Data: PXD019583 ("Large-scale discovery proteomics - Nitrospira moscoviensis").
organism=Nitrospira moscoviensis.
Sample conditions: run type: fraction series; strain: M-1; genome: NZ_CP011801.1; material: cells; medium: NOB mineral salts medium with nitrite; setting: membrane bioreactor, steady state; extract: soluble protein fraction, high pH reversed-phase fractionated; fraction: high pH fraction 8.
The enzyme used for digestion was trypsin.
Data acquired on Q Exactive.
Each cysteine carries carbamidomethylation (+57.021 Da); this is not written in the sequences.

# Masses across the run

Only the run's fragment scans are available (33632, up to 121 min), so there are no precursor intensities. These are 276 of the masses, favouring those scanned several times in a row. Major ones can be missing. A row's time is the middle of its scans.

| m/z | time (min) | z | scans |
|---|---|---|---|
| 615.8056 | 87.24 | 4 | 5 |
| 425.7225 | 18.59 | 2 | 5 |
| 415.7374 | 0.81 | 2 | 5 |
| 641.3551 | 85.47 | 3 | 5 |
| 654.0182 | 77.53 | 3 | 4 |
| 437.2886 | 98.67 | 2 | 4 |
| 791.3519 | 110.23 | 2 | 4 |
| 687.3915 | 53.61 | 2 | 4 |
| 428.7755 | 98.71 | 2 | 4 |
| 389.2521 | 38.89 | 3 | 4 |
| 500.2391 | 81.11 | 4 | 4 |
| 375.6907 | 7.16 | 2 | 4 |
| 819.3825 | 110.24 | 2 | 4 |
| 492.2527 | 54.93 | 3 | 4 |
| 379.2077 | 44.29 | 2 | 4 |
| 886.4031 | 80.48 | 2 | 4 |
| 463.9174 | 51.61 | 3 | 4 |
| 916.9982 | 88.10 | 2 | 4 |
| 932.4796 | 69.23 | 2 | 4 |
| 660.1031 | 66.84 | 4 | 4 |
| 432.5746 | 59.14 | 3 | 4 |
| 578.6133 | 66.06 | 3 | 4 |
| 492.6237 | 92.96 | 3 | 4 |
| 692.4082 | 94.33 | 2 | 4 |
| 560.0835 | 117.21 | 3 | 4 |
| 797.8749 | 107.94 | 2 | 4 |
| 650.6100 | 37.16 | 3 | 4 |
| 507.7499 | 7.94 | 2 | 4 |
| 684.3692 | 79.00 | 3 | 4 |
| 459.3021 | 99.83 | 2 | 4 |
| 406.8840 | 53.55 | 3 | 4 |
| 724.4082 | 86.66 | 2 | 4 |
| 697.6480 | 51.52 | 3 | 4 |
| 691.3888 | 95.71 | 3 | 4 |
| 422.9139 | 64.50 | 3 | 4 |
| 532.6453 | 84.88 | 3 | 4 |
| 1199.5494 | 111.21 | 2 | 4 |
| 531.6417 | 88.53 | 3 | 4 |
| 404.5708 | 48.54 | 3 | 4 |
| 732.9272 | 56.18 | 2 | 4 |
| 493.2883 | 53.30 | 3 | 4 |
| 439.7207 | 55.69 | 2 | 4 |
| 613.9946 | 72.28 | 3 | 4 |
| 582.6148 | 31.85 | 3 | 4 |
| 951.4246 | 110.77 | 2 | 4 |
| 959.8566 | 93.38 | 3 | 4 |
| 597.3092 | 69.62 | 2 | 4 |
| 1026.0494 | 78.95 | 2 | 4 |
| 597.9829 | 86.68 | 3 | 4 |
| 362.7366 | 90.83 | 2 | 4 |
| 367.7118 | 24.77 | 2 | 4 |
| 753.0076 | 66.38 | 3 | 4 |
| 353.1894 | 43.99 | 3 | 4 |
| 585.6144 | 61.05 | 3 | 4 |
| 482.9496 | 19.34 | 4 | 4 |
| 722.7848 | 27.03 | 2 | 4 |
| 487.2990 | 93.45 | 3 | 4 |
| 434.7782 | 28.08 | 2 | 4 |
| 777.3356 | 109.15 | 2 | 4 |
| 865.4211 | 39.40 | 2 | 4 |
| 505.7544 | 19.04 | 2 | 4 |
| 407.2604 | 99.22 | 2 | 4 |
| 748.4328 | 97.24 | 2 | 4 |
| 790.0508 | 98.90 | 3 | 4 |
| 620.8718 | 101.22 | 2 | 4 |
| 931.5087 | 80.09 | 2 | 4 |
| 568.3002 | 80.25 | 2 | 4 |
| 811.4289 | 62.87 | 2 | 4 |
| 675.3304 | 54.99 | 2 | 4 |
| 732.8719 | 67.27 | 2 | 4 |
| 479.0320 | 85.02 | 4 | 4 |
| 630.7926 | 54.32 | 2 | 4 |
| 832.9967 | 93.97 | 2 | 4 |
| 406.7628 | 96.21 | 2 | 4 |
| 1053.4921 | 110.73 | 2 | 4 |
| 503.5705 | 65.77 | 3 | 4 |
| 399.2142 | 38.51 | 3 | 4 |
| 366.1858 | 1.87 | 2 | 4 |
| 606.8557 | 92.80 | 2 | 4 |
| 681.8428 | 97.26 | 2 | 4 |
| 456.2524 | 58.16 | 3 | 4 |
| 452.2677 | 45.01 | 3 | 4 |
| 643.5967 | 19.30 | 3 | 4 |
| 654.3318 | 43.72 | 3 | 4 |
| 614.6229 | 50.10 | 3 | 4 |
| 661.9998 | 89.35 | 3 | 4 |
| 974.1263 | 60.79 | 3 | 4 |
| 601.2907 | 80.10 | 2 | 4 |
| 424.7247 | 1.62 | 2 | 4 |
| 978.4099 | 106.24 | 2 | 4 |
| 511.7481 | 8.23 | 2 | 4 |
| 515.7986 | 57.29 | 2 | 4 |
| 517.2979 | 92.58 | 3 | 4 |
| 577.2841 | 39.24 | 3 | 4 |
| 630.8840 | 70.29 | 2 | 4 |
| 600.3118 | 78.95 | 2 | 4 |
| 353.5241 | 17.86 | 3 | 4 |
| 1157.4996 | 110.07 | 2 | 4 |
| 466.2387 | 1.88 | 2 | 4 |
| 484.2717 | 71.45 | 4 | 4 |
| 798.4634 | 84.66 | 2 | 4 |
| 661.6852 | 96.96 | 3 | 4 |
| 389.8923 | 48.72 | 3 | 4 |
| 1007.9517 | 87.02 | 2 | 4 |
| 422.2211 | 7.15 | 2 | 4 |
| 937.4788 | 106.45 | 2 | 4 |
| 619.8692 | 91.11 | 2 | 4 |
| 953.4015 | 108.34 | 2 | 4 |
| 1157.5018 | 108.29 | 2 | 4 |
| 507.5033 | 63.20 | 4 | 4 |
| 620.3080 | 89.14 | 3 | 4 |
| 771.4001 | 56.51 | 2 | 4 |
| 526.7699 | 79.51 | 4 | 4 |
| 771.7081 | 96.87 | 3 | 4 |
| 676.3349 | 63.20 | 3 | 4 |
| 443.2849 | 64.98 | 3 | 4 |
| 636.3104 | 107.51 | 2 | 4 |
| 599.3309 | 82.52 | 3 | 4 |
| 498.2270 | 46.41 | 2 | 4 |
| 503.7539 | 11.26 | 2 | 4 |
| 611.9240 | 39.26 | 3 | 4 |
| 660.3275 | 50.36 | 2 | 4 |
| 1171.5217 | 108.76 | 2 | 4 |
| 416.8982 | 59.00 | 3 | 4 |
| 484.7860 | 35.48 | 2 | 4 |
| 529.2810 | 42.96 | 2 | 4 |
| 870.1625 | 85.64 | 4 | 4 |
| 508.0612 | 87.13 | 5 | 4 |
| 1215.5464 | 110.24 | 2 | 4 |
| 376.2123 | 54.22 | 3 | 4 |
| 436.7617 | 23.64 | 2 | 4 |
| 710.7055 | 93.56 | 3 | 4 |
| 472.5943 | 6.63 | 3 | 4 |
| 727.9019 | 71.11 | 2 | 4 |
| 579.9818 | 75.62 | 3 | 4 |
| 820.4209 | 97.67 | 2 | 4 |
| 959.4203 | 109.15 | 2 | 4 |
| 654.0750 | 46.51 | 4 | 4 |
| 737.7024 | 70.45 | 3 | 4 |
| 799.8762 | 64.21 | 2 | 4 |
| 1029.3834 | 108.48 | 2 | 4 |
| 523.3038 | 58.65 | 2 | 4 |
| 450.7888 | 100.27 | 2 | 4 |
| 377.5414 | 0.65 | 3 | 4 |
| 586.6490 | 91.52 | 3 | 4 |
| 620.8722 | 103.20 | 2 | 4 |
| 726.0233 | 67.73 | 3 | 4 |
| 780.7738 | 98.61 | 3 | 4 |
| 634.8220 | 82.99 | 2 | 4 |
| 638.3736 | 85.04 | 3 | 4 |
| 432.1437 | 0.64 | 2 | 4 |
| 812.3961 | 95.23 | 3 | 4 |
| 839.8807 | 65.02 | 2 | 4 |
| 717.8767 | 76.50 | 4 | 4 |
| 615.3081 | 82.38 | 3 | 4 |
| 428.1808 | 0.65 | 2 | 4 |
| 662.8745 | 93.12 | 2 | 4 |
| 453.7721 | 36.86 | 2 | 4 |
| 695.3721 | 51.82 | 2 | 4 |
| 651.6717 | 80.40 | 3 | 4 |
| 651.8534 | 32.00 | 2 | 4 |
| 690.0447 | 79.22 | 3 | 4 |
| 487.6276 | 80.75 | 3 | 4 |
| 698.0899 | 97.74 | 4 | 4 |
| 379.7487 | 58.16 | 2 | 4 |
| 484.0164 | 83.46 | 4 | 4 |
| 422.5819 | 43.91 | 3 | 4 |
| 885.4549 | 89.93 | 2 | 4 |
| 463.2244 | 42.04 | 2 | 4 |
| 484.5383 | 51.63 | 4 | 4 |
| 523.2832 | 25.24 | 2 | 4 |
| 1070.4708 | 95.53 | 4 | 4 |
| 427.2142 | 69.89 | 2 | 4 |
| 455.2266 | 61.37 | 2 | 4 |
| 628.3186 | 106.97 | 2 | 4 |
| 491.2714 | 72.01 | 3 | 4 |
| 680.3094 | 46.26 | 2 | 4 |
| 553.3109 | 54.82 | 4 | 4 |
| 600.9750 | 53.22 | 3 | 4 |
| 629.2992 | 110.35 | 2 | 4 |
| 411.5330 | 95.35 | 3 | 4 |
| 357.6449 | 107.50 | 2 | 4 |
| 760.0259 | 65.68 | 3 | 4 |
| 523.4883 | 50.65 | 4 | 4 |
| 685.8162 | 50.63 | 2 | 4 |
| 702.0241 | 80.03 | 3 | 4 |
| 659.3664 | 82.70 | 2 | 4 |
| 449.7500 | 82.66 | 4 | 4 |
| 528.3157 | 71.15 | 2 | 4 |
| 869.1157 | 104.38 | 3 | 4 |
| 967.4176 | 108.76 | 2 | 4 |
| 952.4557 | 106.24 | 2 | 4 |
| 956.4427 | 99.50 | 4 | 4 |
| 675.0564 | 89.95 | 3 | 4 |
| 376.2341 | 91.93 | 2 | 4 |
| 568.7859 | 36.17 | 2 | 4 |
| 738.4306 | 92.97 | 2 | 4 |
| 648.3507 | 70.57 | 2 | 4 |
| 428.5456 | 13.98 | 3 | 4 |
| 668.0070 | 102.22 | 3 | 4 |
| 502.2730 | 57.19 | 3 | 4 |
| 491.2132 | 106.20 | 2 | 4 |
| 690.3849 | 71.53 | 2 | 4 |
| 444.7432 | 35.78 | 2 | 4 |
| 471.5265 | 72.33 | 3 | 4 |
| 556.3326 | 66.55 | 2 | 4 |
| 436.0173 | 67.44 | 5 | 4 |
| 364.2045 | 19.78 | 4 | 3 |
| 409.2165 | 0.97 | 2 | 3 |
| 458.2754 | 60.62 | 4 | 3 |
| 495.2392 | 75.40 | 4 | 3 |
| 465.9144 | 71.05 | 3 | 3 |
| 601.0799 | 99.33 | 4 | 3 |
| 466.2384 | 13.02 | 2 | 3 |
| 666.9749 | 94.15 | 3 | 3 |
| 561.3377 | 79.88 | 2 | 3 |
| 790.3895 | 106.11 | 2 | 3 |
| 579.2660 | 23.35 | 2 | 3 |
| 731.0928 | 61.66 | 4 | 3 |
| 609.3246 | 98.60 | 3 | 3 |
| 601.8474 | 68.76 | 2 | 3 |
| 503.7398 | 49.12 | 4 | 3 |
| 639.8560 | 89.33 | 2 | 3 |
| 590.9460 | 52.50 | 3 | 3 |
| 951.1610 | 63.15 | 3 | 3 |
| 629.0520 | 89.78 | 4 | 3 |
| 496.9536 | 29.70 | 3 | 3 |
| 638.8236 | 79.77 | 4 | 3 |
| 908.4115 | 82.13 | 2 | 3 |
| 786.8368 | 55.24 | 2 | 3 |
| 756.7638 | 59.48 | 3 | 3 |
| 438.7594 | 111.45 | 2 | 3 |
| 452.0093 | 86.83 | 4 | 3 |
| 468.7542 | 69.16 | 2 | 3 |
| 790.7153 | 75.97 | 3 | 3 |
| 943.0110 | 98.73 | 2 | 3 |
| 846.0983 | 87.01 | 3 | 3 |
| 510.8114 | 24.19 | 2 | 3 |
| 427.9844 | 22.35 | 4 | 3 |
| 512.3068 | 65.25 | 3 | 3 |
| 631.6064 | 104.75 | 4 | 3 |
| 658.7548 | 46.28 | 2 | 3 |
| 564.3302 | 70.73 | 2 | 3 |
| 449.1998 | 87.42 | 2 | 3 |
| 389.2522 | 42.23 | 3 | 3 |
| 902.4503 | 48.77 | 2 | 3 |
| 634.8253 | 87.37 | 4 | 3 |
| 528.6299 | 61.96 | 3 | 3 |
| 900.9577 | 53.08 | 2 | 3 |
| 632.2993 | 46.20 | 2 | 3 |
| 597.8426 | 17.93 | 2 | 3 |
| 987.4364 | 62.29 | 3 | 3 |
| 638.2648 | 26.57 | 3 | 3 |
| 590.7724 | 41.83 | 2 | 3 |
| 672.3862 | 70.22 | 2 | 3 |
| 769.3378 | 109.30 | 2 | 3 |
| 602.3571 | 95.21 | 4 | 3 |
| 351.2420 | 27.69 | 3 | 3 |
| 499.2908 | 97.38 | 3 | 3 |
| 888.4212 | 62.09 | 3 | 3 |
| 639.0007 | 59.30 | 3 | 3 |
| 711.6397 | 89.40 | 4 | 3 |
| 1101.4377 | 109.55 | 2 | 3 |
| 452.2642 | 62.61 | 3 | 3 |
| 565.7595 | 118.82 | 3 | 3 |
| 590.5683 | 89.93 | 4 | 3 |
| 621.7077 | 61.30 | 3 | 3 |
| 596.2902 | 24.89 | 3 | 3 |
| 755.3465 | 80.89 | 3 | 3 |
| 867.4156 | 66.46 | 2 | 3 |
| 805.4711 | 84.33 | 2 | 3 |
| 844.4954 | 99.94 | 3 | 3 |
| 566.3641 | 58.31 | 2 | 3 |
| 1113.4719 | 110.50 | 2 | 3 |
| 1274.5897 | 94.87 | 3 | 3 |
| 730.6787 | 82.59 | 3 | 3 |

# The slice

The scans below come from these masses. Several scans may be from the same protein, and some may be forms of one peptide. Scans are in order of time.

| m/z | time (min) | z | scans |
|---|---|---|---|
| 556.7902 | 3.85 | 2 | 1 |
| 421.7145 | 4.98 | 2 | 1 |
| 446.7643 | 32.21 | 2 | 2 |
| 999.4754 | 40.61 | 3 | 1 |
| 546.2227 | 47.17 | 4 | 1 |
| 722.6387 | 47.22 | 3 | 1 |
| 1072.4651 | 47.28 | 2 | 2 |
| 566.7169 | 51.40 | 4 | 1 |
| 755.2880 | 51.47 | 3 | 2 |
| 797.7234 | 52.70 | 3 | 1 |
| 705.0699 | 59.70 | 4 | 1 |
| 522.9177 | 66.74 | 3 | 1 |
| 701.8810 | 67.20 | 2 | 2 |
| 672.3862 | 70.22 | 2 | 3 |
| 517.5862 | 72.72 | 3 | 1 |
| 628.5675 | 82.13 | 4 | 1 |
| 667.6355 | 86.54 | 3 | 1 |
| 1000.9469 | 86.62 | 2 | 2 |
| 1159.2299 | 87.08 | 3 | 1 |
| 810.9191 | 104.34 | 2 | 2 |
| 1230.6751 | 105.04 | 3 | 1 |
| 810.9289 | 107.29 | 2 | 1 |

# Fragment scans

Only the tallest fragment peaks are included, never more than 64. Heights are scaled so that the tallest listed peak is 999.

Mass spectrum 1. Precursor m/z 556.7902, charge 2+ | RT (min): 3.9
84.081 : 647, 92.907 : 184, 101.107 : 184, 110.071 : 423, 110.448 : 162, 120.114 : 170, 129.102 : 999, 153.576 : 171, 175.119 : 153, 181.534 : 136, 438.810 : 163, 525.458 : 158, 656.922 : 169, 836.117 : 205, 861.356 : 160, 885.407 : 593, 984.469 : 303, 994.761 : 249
Peptide: KVGPDQAQGGR [highly likely]
From: a variant or close relative of Putative Nitrite oxidoreductase, alpha subunit (NITMOv2_4538, A0A0K2GJY5)
Fragment assignments:
- 175.12: y1
- 885.41: y9
- 984.47: y10
- 101.11: a1
- 84.08: imm(K-NH3)

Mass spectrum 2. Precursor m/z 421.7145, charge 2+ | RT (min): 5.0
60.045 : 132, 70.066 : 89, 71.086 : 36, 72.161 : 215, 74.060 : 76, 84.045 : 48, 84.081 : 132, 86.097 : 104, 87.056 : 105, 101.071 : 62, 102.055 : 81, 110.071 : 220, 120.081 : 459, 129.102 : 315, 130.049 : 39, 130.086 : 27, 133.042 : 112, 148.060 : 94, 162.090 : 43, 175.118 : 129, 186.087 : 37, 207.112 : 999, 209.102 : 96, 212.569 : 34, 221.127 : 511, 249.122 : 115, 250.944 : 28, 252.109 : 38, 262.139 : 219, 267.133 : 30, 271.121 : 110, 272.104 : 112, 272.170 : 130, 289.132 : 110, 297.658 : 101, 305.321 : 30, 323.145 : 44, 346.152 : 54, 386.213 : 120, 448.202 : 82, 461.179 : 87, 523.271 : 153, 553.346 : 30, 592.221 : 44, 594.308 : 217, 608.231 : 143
Peptide: TFAHNPR [almost certain]
From: Putative Nitrite oxidoreductase, alpha subunit (NITMOv2_4538, A0A0K2GJY5)
Fragment assignments:
- 175.12: y1
- 272.17: y2
- 386.21: y3
- 523.27: y4
- 262.14: y4^2
- 594.31: y5
- 297.66: y5^2
- 249.12: b2
- 74.06: a1
- 221.13: a2
- 209.10: internal AH
- 252.11: internal HN
- 323.15: internal AHN
- 70.07: imm(P)
- 87.06: imm(N)
- 110.07: imm(H)
- 120.08: imm(F)

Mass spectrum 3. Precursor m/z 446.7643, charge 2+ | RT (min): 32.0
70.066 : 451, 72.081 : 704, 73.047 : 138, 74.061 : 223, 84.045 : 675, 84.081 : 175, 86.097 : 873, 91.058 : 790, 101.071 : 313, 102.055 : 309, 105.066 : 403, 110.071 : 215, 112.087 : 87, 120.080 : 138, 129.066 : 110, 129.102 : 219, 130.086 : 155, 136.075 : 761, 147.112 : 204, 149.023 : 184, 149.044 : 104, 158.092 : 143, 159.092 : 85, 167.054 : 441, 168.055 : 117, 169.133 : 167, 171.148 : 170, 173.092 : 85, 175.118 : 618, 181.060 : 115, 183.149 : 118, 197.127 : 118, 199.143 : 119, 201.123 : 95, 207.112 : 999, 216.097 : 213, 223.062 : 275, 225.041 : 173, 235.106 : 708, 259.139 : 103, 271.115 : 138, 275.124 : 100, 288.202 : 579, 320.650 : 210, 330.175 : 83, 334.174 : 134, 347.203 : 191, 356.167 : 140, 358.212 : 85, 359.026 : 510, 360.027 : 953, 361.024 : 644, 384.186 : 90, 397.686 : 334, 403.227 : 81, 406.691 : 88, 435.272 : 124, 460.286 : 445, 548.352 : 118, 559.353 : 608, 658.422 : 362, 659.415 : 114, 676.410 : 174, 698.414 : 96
Peptide: AYVVIATR [almost certain]
From: a variant or close relative of Putative Nitrite oxidoreductase, alpha subunit (NITMOv2_4538, A0A0K2GJY5)
Fragment assignments:
- 175.12: y1
- 347.20: y3
- 460.29: y4
- 559.35: y5
- 658.42: y6
- 235.11: b2
- 334.17: b3
- 158.09: y1-NH3
- 259.14: y2-NH3
- 330.18: y3-NH3
- 207.11: a2
- 72.08: imm(V)
- 74.06: imm(T)
- 86.10: imm(L/I)
- 112.09: imm(R-NH3)
- 136.08: imm(Y)

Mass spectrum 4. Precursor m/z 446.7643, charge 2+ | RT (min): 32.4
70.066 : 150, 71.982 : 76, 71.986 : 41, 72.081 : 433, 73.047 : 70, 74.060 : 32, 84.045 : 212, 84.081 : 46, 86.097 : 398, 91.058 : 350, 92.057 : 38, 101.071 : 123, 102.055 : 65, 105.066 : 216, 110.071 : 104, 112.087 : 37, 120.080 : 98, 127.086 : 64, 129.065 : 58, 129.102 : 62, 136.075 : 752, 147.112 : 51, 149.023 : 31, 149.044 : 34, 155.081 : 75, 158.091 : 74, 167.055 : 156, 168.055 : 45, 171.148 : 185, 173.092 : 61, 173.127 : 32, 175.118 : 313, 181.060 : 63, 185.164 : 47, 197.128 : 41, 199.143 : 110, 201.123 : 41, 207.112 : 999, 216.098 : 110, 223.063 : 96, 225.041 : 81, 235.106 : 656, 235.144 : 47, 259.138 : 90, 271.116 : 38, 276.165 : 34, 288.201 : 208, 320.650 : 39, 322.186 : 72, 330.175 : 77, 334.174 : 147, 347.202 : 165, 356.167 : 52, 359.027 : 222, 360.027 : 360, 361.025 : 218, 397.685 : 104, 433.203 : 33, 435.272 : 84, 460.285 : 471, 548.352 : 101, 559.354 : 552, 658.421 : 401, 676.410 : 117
The same precursor as scan 3 and at about the same time. The peaks in common include that scan's b2, b3, y1, y3, y4, y5 and y6.
Peptide: AYVVIATR [almost certain]
From: a variant or close relative of Putative Nitrite oxidoreductase, alpha subunit (NITMOv2_4538, A0A0K2GJY5)
Fragment assignments:
- 175.12: y1
- 276.17: y2
- 347.20: y3
- 460.29: y4
- 559.35: y5
- 658.42: y6
- 235.11: b2
- 334.17: b3
- 158.09: y1-NH3
- 259.14: y2-NH3
- 330.18: y3-NH3
- 207.11: a2
- 155.08: internal AT-H2O
- 171.15: internal VV-CO
- 173.09: internal AT
- 199.14: internal VV
- 72.08: imm(V)
- 74.06: imm(T)
- 86.10: imm(L/I)
- 112.09: imm(R-NH3)
- 136.08: imm(Y)

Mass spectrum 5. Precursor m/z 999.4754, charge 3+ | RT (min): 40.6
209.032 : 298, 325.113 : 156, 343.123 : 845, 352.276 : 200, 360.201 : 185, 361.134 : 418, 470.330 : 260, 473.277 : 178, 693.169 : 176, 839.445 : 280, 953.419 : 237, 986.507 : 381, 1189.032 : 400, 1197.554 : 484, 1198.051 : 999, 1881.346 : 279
Peptide: DSGTIKPAAIHNGEGTCHYFHQTINAR at M+1 [about even]; else DSGTIKPAAIHN[Deamidated]GEGTCHYFHQTINAR [less likely]
From: a variant or close relative of Putative Nitrite oxidoreductase, alpha subunit (NITMOv2_4538, A0A0K2GJY5), if the peptide is right
Fragment assignments, taking the likeliest candidate:
- 360.20: y3
- 473.28: y4
- 839.45: y7
- 986.51: y8
- 1197.55: y21^2
- 361.13: b4
- 1189.03: y21-NH3^2
- 343.12: b4-H2O
- 1198.05: y21^2 iso1

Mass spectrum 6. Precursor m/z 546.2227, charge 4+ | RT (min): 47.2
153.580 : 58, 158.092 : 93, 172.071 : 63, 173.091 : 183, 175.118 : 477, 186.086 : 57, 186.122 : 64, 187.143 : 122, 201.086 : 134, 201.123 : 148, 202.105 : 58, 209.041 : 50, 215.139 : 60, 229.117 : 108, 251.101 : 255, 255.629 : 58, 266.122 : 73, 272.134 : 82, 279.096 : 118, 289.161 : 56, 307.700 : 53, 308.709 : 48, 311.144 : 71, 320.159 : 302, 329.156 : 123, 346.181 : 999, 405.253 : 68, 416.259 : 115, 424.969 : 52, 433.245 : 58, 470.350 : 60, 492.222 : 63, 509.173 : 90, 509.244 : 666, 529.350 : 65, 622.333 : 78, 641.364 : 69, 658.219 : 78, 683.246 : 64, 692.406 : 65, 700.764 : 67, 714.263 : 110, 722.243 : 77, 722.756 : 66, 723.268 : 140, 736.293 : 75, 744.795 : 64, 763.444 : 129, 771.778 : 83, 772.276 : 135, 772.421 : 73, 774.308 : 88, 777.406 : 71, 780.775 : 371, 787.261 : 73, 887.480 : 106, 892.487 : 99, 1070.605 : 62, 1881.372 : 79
Peptide: VEQNYDHQTYEDLYGNR plus a calcium ion in place of two protons (+37.947 Da), site not determined [highly likely]
From: Putative Nitrite oxidoreductase, alpha subunit (NITMOv2_4538, A0A0K2GJY5)
Fragment assignments:
- 175.12: y1
- 289.16: y2
- 346.18: y3
- 509.24: y4
- 622.33: y5
- 229.12: b2
- 787.26: b6
- 723.27: b11^2
- 780.78: b12^2
- 158.09: y1-NH3
- 272.13: y2-NH3
- 329.16: y3-NH3
- 492.22: y4-NH3
- 714.26: b11-H2O^2
- 771.78: b12-H2O^2
- 772.28: b12-NH3^2
- 201.12: a2
- 172.07: internal GN
- 266.12: internal HQ

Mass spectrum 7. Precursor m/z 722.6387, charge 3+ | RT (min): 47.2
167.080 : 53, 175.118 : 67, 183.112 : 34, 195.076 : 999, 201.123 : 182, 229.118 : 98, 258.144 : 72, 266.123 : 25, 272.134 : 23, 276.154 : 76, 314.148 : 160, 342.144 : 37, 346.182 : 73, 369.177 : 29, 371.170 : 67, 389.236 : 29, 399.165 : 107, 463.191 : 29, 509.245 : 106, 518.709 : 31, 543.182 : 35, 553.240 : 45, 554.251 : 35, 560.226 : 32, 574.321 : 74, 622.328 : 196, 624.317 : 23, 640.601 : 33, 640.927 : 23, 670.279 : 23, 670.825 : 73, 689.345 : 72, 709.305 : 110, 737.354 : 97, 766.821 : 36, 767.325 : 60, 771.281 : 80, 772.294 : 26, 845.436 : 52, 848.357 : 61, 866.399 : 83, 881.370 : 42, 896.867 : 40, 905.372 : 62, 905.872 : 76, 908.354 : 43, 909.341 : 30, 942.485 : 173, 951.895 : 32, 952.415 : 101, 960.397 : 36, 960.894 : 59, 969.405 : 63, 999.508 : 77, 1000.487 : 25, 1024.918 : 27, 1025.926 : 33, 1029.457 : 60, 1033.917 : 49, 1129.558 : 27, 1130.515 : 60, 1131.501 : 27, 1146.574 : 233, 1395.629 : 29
Relative to scan 6, the neutral mass is about 15.97 Da lighter. Recurring here: that scan's b2, y1, y3, y4 and y5. Shifted by that mass: that scan's b6 to 771.28.
Peptide: VEQNYDHQTYEDLYGNR, carrying a sodium ion in place of a proton (+21.982 Da) at an undetermined site [highly likely]
From: Putative Nitrite oxidoreductase, alpha subunit (NITMOv2_4538, A0A0K2GJY5)
Fragment assignments:
- 175.12: y1
- 346.18: y3
- 509.25: y4
- 622.33: y5
- 737.35: y6
- 369.18: y6^2
- 866.40: y7
- 1029.46: y8
- 1130.52: y9
- 1395.63: y11
- 766.82: y12^2
- 848.36: y13^2
- 905.37: y14^2
- 969.41: y15^2
- 1033.92: y16^2
- 229.12: b2
- 771.28: b6
- 908.35: b7
- 518.71: b8^2
- 272.13: y2-NH3
- 896.87: y14-NH3^2
- 960.40: y15-H2O^2
- 960.89: y15-NH3^2
- 1024.92: y16-H2O^2
- 560.23: b9-H2O^2
- 201.12: a2
- 543.18: internal QNYD[Cation:Na]
- 767.33: y12^2 iso1
- 905.87: y14^2 iso1

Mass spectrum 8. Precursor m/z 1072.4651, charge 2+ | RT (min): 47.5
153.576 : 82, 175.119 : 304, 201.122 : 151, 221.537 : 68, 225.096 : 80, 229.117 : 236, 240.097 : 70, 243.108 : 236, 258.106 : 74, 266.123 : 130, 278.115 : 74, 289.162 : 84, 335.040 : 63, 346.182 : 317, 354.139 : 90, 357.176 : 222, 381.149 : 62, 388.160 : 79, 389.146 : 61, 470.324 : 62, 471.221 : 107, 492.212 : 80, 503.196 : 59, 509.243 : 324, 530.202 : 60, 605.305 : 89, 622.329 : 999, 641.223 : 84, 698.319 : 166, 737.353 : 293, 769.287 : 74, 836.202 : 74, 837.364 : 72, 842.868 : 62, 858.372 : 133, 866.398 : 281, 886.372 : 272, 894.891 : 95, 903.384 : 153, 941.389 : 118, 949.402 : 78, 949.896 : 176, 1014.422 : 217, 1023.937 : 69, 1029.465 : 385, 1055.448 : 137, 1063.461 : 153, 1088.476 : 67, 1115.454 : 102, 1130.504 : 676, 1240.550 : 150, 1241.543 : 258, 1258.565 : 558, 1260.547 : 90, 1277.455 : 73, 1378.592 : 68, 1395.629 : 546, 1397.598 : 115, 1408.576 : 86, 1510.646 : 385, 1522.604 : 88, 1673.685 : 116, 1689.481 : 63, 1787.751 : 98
Against scan 7, the neutral mass is about 21.98 Da lighter. Recurring here: that scan's y3, y4, y5, y6, y7, y8, y9 and y11. Moved by the same mass, divided by the ion's charge: that scan's b7 to 886.37, y13^2 to 837.36.
Peptide: VEQNYDHQTYEDLYGNR [almost certain]
From: Putative Nitrite oxidoreductase, alpha subunit (NITMOv2_4538, A0A0K2GJY5)
Fragment assignments:
- 175.12: y1
- 289.16: y2
- 346.18: y3
- 509.24: y4
- 622.33: y5
- 737.35: y6
- 866.40: y7
- 1029.47: y8
- 1130.50: y9
- 1258.57: y10
- 1395.63: y11
- 698.32: y11^2
- 1510.65: y12
- 837.36: y13^2
- 1787.75: y14
- 229.12: b2
- 357.18: b3
- 471.22: b4
- 886.37: b7
- 1014.42: b8
- 1115.45: b9
- 1522.60: b12
- 492.21: y4-NH3
- 605.31: y5-NH3
- 1240.55: y10-H2O
- 1241.54: y10-NH3
- 1378.59: y11-NH3
- 949.40: y15-H2O^2
- 949.90: y15-NH3^2
- 1260.55: b10-H2O
- 201.12: a2
- 858.37: a7
- 1063.46: prec-H2O^2
- 240.10: internal EQ-H2O
- 243.11: internal QN
- 258.11: internal EQ
- 266.12: internal HQ
- 278.12: internal NY
- 381.15: internal DHQ
- 530.20: internal NYDH

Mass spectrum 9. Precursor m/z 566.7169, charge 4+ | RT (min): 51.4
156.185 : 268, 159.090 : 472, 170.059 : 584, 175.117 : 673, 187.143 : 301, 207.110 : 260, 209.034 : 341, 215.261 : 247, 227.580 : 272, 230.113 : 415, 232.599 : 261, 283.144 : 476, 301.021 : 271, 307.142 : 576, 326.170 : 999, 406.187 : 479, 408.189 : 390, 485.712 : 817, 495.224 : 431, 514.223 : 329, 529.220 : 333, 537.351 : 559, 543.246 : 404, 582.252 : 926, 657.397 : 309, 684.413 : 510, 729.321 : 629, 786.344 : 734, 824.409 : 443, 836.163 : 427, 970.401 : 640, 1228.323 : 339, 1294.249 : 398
Peptide: YDSSFTWCCSPNDTHACR [highly likely]
From: Putative Nitrite oxidoreductase, alpha subunit (NITMOv2_4538, A0A0K2GJY5)
Fragment assignments:
- 175.12: y1
- 406.19: y3
- 543.25: y4
- 970.40: y8
- 485.71: y8^2
- 529.22: y9^2
- 159.09: imm(W)
Probable second peptide in the scan: GRPILFTGAGFSSTCK/3 at m/z 566.96, with y2 307.14, y3 408.19, y4 495.22, b5 537.35, y5 582.25, b6 684.41, y6 729.32, y7 786.34

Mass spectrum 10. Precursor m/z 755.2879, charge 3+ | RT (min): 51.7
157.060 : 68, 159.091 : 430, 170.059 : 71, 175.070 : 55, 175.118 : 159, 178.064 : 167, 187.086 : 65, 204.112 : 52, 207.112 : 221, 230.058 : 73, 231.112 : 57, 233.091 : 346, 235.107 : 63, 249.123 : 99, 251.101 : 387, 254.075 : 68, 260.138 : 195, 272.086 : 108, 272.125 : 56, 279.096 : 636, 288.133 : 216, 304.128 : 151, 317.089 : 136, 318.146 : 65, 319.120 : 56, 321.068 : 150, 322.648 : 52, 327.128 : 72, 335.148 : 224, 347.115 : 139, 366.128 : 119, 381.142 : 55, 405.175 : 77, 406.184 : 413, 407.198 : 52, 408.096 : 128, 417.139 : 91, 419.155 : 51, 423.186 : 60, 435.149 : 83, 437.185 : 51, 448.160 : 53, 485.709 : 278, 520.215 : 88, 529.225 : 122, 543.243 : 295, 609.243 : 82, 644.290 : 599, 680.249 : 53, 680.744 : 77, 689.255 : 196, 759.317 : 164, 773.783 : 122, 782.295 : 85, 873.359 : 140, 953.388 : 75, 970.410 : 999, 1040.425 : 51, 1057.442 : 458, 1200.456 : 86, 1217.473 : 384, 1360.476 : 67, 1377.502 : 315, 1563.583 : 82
The same neutral mass as scan 9, at another charge and at about the same time. The peaks in common include scan 9's y1, y3, y4, y8, y8^2 and y9^2.
Peptide: YDSSFTWCCSPNDTHACR [almost certain]
From: Putative Nitrite oxidoreductase, alpha subunit (NITMOv2_4538, A0A0K2GJY5)
Fragment assignments:
- 175.12: y1
- 335.15: y2
- 406.18: y3
- 543.24: y4
- 272.13: y4^2
- 644.29: y5
- 322.65: y5^2
- 759.32: y6
- 873.36: y7
- 437.19: y7^2
- 970.41: y8
- 485.71: y8^2
- 1057.44: y9
- 529.23: y9^2
- 1217.47: y10
- 609.24: y10^2
- 1377.50: y11
- 689.26: y11^2
- 1563.58: y12
- 782.30: y12^2
- 279.10: b2
- 366.13: b3
- 953.39: y8-NH3
- 1040.43: y9-NH3
- 520.22: y9-H2O^2
- 1200.46: y10-NH3
- 1360.48: y11-NH3
- 680.25: y11-H2O^2
- 680.74: y11-NH3^2
- 773.78: y12-NH3^2
- 435.15: b4-H2O
- 251.10: a2
- 157.06: internal SS-H2O
- 175.07: internal SS
- 207.11: internal SF-CO
- 231.11: internal FT-H2O
- 235.11: internal SF
- 249.12: internal FT
- 260.14: internal TW-CO
- 288.13: internal TW
- 319.12: internal WC-CO
- 321.07: internal CC
- 327.13: internal PND
- 347.12: internal WC
- 408.10: internal CCS
- 423.19: internal SSFT
- 448.16: internal TWC
- 159.09: imm(W)

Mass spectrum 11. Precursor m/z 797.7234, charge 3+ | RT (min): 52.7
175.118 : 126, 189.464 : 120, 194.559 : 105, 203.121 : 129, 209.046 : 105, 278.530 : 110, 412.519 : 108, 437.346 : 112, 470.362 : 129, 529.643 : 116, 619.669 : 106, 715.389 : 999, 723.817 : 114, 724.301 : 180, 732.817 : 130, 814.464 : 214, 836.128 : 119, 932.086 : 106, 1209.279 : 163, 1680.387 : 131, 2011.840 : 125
Peptide: VMEQHHFHSTTELVPMLAQR [about even]
From: HTH cro/C1-type domain-containing protein (NITMOv2_3106, A0A0K2GEX3), if the peptide is right
Fragment assignments:
- 175.12: y1
- 715.39: y6
- 814.46: y7
- 732.82: b12^2
- 723.82: b12-H2O^2
- 724.30: b12-NH3^2
- 203.12: a2

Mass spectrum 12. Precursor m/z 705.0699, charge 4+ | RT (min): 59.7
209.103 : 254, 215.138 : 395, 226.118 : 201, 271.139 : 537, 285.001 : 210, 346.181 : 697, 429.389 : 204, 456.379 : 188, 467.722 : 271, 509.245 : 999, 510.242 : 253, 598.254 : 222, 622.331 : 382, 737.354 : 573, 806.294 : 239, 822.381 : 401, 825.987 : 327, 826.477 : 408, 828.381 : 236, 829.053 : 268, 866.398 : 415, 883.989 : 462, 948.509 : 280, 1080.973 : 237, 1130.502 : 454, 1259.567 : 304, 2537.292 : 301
Peptide: NGVVM[Oxidation]RVEQNYDHQTYEDLYGNR at M+1 [highly likely]
From: Putative Nitrite oxidoreductase, alpha subunit (NITMOv2_4538, A0A0K2GJY5)
Fragment assignments:
- 346.18: y3
- 509.25: y4
- 622.33: y5
- 737.35: y6
- 866.40: y7
- 1130.50: y9
- 271.14: b3

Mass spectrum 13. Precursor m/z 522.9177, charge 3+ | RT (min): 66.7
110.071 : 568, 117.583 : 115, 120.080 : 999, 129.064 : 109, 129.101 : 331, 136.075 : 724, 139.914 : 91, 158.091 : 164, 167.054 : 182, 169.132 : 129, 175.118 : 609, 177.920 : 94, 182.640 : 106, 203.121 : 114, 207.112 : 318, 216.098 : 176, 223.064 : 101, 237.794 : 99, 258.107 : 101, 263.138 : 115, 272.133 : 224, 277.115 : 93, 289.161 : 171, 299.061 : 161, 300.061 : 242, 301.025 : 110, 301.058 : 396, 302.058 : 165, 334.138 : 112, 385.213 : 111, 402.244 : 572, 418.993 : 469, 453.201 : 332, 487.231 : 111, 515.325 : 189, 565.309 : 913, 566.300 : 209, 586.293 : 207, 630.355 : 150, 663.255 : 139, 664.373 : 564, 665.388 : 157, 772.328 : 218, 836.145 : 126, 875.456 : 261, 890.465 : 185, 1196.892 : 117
Peptide: M[Oxidation]KDYFAMVYLNR [highly likely]; else MKDYFAM[Oxidation]VYLNR [less likely]
From: a variant or close relative of Putative Nitrite oxidoreductase, alpha subunit (NITMOv2_4538, A0A0K2GJY5)
Fragment assignments, taking the likeliest candidate:
- 175.12: y1
- 289.16: y2
- 402.24: y3
- 565.31: y4
- 664.37: y5
- 772.33: b6
- 158.09: y1-NH3
- 272.13: y2-NH3
- 263.14: internal VY
- 120.08: imm(F)
- 136.08: imm(Y)

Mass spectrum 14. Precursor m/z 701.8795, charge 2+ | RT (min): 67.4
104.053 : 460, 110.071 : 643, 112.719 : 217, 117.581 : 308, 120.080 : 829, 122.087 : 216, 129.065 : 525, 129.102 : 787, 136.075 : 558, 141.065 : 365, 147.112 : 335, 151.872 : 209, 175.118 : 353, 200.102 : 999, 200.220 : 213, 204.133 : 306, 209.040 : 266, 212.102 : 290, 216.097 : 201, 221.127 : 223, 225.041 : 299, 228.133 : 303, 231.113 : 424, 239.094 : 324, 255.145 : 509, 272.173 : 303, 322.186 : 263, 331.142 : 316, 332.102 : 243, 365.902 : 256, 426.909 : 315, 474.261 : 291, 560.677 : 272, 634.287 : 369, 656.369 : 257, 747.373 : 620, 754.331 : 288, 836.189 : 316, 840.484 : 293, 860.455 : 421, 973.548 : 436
Peptide: GAAMVLIICGNVGK [almost certain]
From: a variant or close relative of Putative Nitrite oxidoreductase, alpha subunit (NITMOv2_4538, A0A0K2GJY5)
Fragment assignments:
- 147.11: y1
- 204.13: y2
- 474.26: y5
- 634.29: y6
- 747.37: y7
- 860.46: y8
- 973.55: y9
- 129.07: b2
- 200.10: b3
- 331.14: b4
- 656.37: b7
- 129.10: y1-H2O
- 332.10: internal CGN
- 104.05: imm(M)

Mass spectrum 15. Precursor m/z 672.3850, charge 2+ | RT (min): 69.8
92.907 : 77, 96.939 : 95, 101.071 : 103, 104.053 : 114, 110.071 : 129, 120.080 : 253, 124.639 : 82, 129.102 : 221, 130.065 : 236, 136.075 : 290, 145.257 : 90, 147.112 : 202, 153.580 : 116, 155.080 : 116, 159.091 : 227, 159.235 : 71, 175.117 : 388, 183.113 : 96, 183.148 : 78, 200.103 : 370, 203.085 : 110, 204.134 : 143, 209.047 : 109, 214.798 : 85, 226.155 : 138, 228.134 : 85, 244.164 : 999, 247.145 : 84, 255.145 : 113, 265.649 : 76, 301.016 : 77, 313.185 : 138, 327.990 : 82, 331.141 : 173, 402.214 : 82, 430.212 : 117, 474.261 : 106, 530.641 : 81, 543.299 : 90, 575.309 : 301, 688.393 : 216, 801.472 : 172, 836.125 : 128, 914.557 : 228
Peptide: GAAMVLIITGNVGK [almost certain]
From: a variant or close relative of Putative Nitrite oxidoreductase, alpha subunit (NITMOv2_4538, A0A0K2GJY5)
Fragment assignments:
- 147.11: y1
- 204.13: y2
- 474.26: y5
- 575.31: y6
- 688.39: y7
- 801.47: y8
- 914.56: y9
- 200.10: b3
- 331.14: b4
- 430.21: b5
- 543.30: b6
- 129.10: y1-H2O
- 101.07: a2
- 402.21: a5
- 104.05: imm(M)

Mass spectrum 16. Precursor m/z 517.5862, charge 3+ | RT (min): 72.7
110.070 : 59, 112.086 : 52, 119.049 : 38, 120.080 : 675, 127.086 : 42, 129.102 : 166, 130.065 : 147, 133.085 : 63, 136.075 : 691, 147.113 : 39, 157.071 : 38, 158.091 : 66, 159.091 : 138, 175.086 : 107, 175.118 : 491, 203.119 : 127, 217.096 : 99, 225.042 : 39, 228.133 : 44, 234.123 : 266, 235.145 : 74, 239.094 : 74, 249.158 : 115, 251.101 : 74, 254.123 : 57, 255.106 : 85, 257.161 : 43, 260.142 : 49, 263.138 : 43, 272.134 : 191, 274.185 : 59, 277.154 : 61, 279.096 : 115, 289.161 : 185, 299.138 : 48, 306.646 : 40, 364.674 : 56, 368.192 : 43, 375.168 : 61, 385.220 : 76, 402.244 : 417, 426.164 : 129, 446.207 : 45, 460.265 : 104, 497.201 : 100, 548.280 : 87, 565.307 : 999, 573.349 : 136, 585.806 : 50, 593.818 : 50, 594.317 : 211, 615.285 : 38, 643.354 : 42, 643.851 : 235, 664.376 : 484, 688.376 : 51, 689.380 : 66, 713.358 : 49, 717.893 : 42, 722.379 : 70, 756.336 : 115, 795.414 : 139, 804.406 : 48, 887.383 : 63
Compared with scan 13, this peptide measures about 15.99 Da lighter. The peaks in common include scan 13's y1, y2, y3, y4 and y5. Moved by the same mass: scan 13's b6 to 756.34.
Peptide: MKDYFAMVYLNR [almost certain]
From: a variant or close relative of Putative Nitrite oxidoreductase, alpha subunit (NITMOv2_4538, A0A0K2GJY5)
Fragment assignments:
- 175.12: y1
- 289.16: y2
- 402.24: y3
- 565.31: y4
- 664.38: y5
- 795.41: y6
- 260.14: b2
- 375.17: b3
- 756.34: b6
- 887.38: b7
- 158.09: y1-NH3
- 272.13: y2-NH3
- 385.22: y3-NH3
- 548.28: y4-NH3
- 228.13: internal LN
- 235.15: internal VY-CO
- 249.16: internal YL-CO
- 251.10: internal DY-CO
- 263.14: internal VY
- 277.15: internal YL
- 279.10: internal DY
- 426.16: internal DYF
- 497.20: internal DYFA
- 112.09: imm(R-NH3)
- 120.08: imm(F)
- 136.08: imm(Y)

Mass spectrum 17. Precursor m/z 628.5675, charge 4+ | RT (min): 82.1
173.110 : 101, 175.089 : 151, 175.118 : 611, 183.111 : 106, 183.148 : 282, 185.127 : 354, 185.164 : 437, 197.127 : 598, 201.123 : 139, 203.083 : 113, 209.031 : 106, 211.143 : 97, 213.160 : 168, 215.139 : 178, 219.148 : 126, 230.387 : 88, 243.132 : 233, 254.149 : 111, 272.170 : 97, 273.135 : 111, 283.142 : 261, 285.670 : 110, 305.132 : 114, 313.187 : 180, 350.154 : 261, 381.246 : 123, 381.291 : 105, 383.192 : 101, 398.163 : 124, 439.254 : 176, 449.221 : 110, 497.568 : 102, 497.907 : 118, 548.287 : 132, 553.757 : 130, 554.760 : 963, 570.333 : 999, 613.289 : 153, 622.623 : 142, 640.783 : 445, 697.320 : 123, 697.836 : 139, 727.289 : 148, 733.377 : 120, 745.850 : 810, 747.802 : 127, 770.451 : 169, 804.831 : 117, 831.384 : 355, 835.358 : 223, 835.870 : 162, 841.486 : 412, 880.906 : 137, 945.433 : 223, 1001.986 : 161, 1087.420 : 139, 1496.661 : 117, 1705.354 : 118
Peptide: ALQPVIEVGNPLGDYPDRSWER [almost certain]
From: Putative Nitrite oxidoreductase, alpha subunit (NITMOv2_4538, A0A0K2GJY5)
Fragment assignments:
- 175.12: y1
- 733.38: y5
- 554.76: y8^2
- 640.78: y10^2
- 697.32: y11^2
- 745.85: y12^2
- 497.57: y12^3
- 831.38: y14^2
- 880.91: y15^2
- 945.43: y16^2
- 1001.99: y17^2
- 185.13: b2
- 313.19: b3
- 383.19: internal PLGD
- 439.25: internal PVIE
- 497.91: y12^3 iso1

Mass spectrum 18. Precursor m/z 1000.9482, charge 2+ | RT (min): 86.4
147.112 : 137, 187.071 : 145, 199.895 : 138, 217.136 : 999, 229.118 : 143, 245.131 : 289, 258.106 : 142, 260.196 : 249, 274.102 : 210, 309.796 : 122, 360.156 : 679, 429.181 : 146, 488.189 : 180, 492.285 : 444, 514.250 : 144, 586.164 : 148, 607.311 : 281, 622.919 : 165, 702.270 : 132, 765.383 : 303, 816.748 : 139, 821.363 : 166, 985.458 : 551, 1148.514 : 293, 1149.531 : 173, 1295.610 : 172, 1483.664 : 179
Peptide: MLDASSTFYGYSADTMLK [almost certain]
From: a variant or close relative of Putative Nitrite oxidoreductase, alpha subunit (NITMOv2_4538, A0A0K2GJY5)
Fragment assignments:
- 147.11: y1
- 260.20: y2
- 492.29: y4
- 607.31: y5
- 765.38: y7
- 985.46: y9
- 1148.51: y10
- 1295.61: y11
- 1483.66: y13
- 821.36: y15^2
- 245.13: b2
- 360.16: b3
- 217.14: a2
- 187.07: internal DA
- 229.12: internal LD
- 274.10: internal DAS

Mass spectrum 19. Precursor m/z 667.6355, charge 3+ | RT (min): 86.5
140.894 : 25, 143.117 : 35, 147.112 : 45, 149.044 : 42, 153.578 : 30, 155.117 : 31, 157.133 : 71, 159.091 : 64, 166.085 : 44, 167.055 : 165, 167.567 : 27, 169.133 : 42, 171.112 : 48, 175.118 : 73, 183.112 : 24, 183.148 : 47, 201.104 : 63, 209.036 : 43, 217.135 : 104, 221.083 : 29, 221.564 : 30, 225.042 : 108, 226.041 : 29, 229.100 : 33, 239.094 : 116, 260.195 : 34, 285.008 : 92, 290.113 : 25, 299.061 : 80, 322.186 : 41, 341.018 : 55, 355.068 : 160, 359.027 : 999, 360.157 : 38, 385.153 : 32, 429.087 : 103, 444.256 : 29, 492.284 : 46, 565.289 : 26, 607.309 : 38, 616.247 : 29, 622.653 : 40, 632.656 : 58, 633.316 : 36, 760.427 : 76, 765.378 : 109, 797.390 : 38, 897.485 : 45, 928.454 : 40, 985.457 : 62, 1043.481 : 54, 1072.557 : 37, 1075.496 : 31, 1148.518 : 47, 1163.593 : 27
Same neutral mass as scan 18, in a different charge state and at about the same time. Recurring here: scan 18's b3, y1, y2, y4, y5, y7, y9 and y10.
Peptide: MLDASSTFYGYSADTMLK [highly likely]
From: a variant or close relative of Putative Nitrite oxidoreductase, alpha subunit (NITMOv2_4538, A0A0K2GJY5)
Fragment assignments:
- 147.11: y1
- 260.20: y2
- 492.28: y4
- 607.31: y5
- 765.38: y7
- 985.46: y9
- 1148.52: y10
- 360.16: b3
- 217.14: a2

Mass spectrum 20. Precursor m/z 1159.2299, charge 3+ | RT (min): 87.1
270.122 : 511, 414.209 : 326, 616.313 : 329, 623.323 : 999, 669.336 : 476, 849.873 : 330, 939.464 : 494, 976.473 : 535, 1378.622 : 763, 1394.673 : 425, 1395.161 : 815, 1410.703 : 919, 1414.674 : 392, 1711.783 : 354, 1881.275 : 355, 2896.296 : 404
Peptide: AGVWTATPWSGAGLAVHTGEDPFNITTNPNAHGK at M+1 [about even]
From: a variant or close relative of Putative Nitrite oxidoreductase, alpha subunit (NITMOv2_4538, A0A0K2GJY5), if the peptide is right
Fragment assignments:
- 623.32: y6
- 939.46: y9
- 1410.70: y13
- 1711.78: y16
- 1394.67: y27^2
- 414.21: b4
- 669.34: b7-H2O

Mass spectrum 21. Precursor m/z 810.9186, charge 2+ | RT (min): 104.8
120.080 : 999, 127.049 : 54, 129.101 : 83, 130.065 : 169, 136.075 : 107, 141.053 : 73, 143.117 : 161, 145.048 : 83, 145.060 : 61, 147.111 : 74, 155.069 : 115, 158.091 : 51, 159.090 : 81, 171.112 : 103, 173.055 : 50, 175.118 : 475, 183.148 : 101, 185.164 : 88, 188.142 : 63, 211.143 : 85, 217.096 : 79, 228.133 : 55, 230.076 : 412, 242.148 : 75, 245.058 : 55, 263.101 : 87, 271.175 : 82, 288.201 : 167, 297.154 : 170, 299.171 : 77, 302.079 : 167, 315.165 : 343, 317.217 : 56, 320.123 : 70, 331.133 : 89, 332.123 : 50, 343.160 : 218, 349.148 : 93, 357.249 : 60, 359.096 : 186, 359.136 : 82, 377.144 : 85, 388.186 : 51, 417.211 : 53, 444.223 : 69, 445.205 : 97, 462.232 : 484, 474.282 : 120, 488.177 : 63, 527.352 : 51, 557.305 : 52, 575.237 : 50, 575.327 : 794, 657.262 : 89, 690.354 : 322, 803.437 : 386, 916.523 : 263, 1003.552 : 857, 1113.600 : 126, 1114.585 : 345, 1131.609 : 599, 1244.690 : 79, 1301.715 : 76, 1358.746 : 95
Peptide: FN[Deamidated]GGIQSLLDTWIR [almost certain]
From: a variant or close relative of Putative Nitrite oxidoreductase, alpha subunit (NITMOv2_4538, A0A0K2GJY5)
Fragment assignments:
- 175.12: y1
- 288.20: y2
- 474.28: y3
- 575.33: y4
- 690.35: y5
- 803.44: y6
- 916.52: y7
- 1003.55: y8
- 1131.61: y9
- 1244.69: y10
- 1301.72: y11
- 1358.75: y12
- 263.10: b2
- 320.12: b3
- 377.14: b4
- 158.09: y1-NH3
- 271.18: y2-NH3
- 1113.60: y9-H2O
- 1114.59: y9-NH3
- 557.31: y9-H2O^2
- 359.14: b4-H2O
- 349.15: a4
- 143.12: internal GI-CO
- 145.06: internal N[Deamidated]G-CO
- 171.11: internal GI
- 173.06: internal N[Deamidated]G
- 228.13: internal GGI
- 230.08: internal N[Deamidated]GG
- 242.15: internal IQ
- 299.17: internal GIQ
- 343.16: internal N[Deamidated]GGI
- 120.08: imm(F)
- 159.09: imm(W)

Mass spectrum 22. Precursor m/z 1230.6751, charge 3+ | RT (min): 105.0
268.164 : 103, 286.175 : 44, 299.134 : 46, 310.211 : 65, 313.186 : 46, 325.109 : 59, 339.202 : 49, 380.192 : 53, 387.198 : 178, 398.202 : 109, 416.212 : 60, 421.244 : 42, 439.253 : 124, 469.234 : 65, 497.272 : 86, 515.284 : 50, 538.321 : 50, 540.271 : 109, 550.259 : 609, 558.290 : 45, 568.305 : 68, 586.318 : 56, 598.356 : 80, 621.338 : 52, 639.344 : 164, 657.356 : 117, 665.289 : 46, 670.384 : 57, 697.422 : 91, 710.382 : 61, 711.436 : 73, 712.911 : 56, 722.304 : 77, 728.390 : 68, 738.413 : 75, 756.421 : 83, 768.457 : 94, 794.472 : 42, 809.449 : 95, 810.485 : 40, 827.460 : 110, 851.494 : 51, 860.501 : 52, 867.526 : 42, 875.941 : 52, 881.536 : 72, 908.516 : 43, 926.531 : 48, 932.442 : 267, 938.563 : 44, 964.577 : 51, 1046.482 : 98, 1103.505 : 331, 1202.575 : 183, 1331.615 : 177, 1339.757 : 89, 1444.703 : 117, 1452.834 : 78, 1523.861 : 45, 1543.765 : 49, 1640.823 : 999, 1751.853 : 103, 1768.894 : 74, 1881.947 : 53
Peptide: VSAGTVAAVAVADKVLALTALQPVIEVGNPLGDYPDR [almost certain]
From: Putative Nitrite oxidoreductase, alpha subunit (NITMOv2_4538, A0A0K2GJY5)
Fragment assignments:
- 387.20: y3
- 550.26: y4
- 665.29: y5
- 722.30: y6
- 932.44: y8
- 1046.48: y9
- 1103.51: y10
- 1202.58: y11
- 1331.62: y12
- 1444.70: y13
- 1543.77: y14
- 1640.82: y15
- 1768.89: y16
- 1881.95: y17
- 416.21: b5
- 515.28: b6
- 586.32: b7
- 657.36: b8
- 756.42: b9
- 827.46: b10
- 926.53: b11
- 1339.76: b15
- 670.38: b15^2
- 1452.83: b16
- 1523.86: b17
- 1751.85: y16-NH3
- 875.94: y16-H2O^2
- 398.20: b5-H2O
- 497.27: b6-H2O
- 568.31: b7-H2O
- 639.34: b8-H2O
- 738.41: b9-H2O
- 809.45: b10-H2O
- 908.52: b11-H2O
- 860.50: b19-H2O^2
- 268.16: internal PLG
- 286.18: internal ALT
- 310.21: internal PVI
- 313.19: internal ALQ
- 339.20: internal LQP
- 439.25: internal PVIE
- 538.32: internal PVIEV

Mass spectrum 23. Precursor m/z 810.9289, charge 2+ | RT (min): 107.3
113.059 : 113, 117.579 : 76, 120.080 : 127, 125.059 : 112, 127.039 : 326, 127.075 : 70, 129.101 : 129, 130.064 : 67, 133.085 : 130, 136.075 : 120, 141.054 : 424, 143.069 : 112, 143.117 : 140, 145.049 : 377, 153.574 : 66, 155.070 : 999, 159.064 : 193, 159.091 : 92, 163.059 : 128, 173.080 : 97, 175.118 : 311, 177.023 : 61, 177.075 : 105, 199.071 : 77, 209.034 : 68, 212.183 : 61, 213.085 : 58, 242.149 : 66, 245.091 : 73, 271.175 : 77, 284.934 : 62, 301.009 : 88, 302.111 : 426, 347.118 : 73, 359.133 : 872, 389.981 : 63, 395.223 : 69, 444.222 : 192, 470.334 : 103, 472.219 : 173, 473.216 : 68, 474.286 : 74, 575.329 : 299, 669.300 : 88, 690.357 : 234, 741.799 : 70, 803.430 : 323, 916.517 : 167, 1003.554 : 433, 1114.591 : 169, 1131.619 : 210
Peptide: FNGGIQSLLDTWIR at M+1 [almost certain]
From: a variant or close relative of Putative Nitrite oxidoreductase, alpha subunit (NITMOv2_4538, A0A0K2GJY5)
Fragment assignments:
- 175.12: y1
- 474.29: y3
- 575.33: y4
- 690.36: y5
- 803.43: y6
- 916.52: y7
- 1003.55: y8
- 1131.62: y9
- 271.18: y2-NH3
- 1114.59: y9-NH3
- 245.09: b2-NH3
- 302.11: b3-NH3
- 359.13: b4-NH3
- 472.22: b5-NH3
- 242.15: internal IQ
- 120.08: imm(F)
- 159.09: imm(W)

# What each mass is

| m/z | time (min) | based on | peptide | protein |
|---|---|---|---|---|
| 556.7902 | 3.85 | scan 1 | KVGPDQAQGGR | a variant or close relative of Putative Nitrite oxidoreductase, alpha subunit (A0A0K2GJY5) |
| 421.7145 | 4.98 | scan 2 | TFAHNPR | Putative Nitrite oxidoreductase, alpha subunit (A0A0K2GJY5) |
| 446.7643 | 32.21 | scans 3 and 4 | AYVVIATR | a variant or close relative of Putative Nitrite oxidoreductase, alpha subunit (A0A0K2GJY5) |
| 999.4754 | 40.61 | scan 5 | DSGTIKPAAIHNGEGTCHYFHQTINAR at M+1 (only a guess) | a variant or close relative of Putative Nitrite oxidoreductase, alpha subunit (A0A0K2GJY5), if the peptide is right |
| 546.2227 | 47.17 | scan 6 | VEQNYDHQTYEDLYGNR plus a calcium ion in place of two protons (+37.947 Da), site not determined | Putative Nitrite oxidoreductase, alpha subunit (A0A0K2GJY5) |
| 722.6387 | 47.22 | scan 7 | VEQNYDHQTYEDLYGNR plus a sodium ion in place of a proton (+21.982 Da), site not determined | Putative Nitrite oxidoreductase, alpha subunit (A0A0K2GJY5) |
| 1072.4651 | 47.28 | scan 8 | VEQNYDHQTYEDLYGNR | Putative Nitrite oxidoreductase, alpha subunit (A0A0K2GJY5) |
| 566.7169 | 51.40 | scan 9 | YDSSFTWCCSPNDTHACR | Putative Nitrite oxidoreductase, alpha subunit (A0A0K2GJY5) |
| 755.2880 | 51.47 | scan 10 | YDSSFTWCCSPNDTHACR | Putative Nitrite oxidoreductase, alpha subunit (A0A0K2GJY5) |
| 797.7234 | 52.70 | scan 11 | VMEQHHFHSTTELVPMLAQR (uncertain) | HTH cro/C1-type domain-containing protein (A0A0K2GEX3), if the peptide is right |
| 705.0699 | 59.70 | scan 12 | NGVVM[Oxidation]RVEQNYDHQTYEDLYGNR at M+1 | Putative Nitrite oxidoreductase, alpha subunit (A0A0K2GJY5) |
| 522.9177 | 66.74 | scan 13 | M[Oxidation]KDYFAMVYLNR (site uncertain) | a variant or close relative of Putative Nitrite oxidoreductase, alpha subunit (A0A0K2GJY5) |
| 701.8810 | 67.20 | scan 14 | GAAMVLIICGNVGK | a variant or close relative of Putative Nitrite oxidoreductase, alpha subunit (A0A0K2GJY5) |
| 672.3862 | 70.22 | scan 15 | GAAMVLIITGNVGK | a variant or close relative of Putative Nitrite oxidoreductase, alpha subunit (A0A0K2GJY5) |
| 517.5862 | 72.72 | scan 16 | MKDYFAMVYLNR | a variant or close relative of Putative Nitrite oxidoreductase, alpha subunit (A0A0K2GJY5) |
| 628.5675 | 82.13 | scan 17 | ALQPVIEVGNPLGDYPDRSWER | Putative Nitrite oxidoreductase, alpha subunit (A0A0K2GJY5) |
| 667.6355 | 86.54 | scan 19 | MLDASSTFYGYSADTMLK | a variant or close relative of Putative Nitrite oxidoreductase, alpha subunit (A0A0K2GJY5) |
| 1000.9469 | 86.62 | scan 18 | MLDASSTFYGYSADTMLK | a variant or close relative of Putative Nitrite oxidoreductase, alpha subunit (A0A0K2GJY5) |
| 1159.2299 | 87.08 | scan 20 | AGVWTATPWSGAGLAVHTGEDPFNITTNPNAHGK at M+1 (uncertain) | a variant or close relative of Putative Nitrite oxidoreductase, alpha subunit (A0A0K2GJY5), if the peptide is right |
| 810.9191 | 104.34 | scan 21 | FN[Deamidated]GGIQSLLDTWIR | a variant or close relative of Putative Nitrite oxidoreductase, alpha subunit (A0A0K2GJY5) |
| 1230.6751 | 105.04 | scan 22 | VSAGTVAAVAVADKVLALTALQPVIEVGNPLGDYPDR | Putative Nitrite oxidoreductase, alpha subunit (A0A0K2GJY5) |
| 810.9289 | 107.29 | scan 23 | FNGGIQSLLDTWIR at M+1 | a variant or close relative of Putative Nitrite oxidoreductase, alpha subunit (A0A0K2GJY5) |

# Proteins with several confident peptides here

- Scans 1, 2, 3, 4, 6, 7, 8, 9, 10, 12, 13, 14, 15, 16, 17, 18, 19, 21, 22 and 23: 13 peptides of Putative Nitrite oxidoreductase, alpha subunit (NITMOv2_4538, A0A0K2GJY5) or of its close relatives. Scans 5 and 20 may belong here too.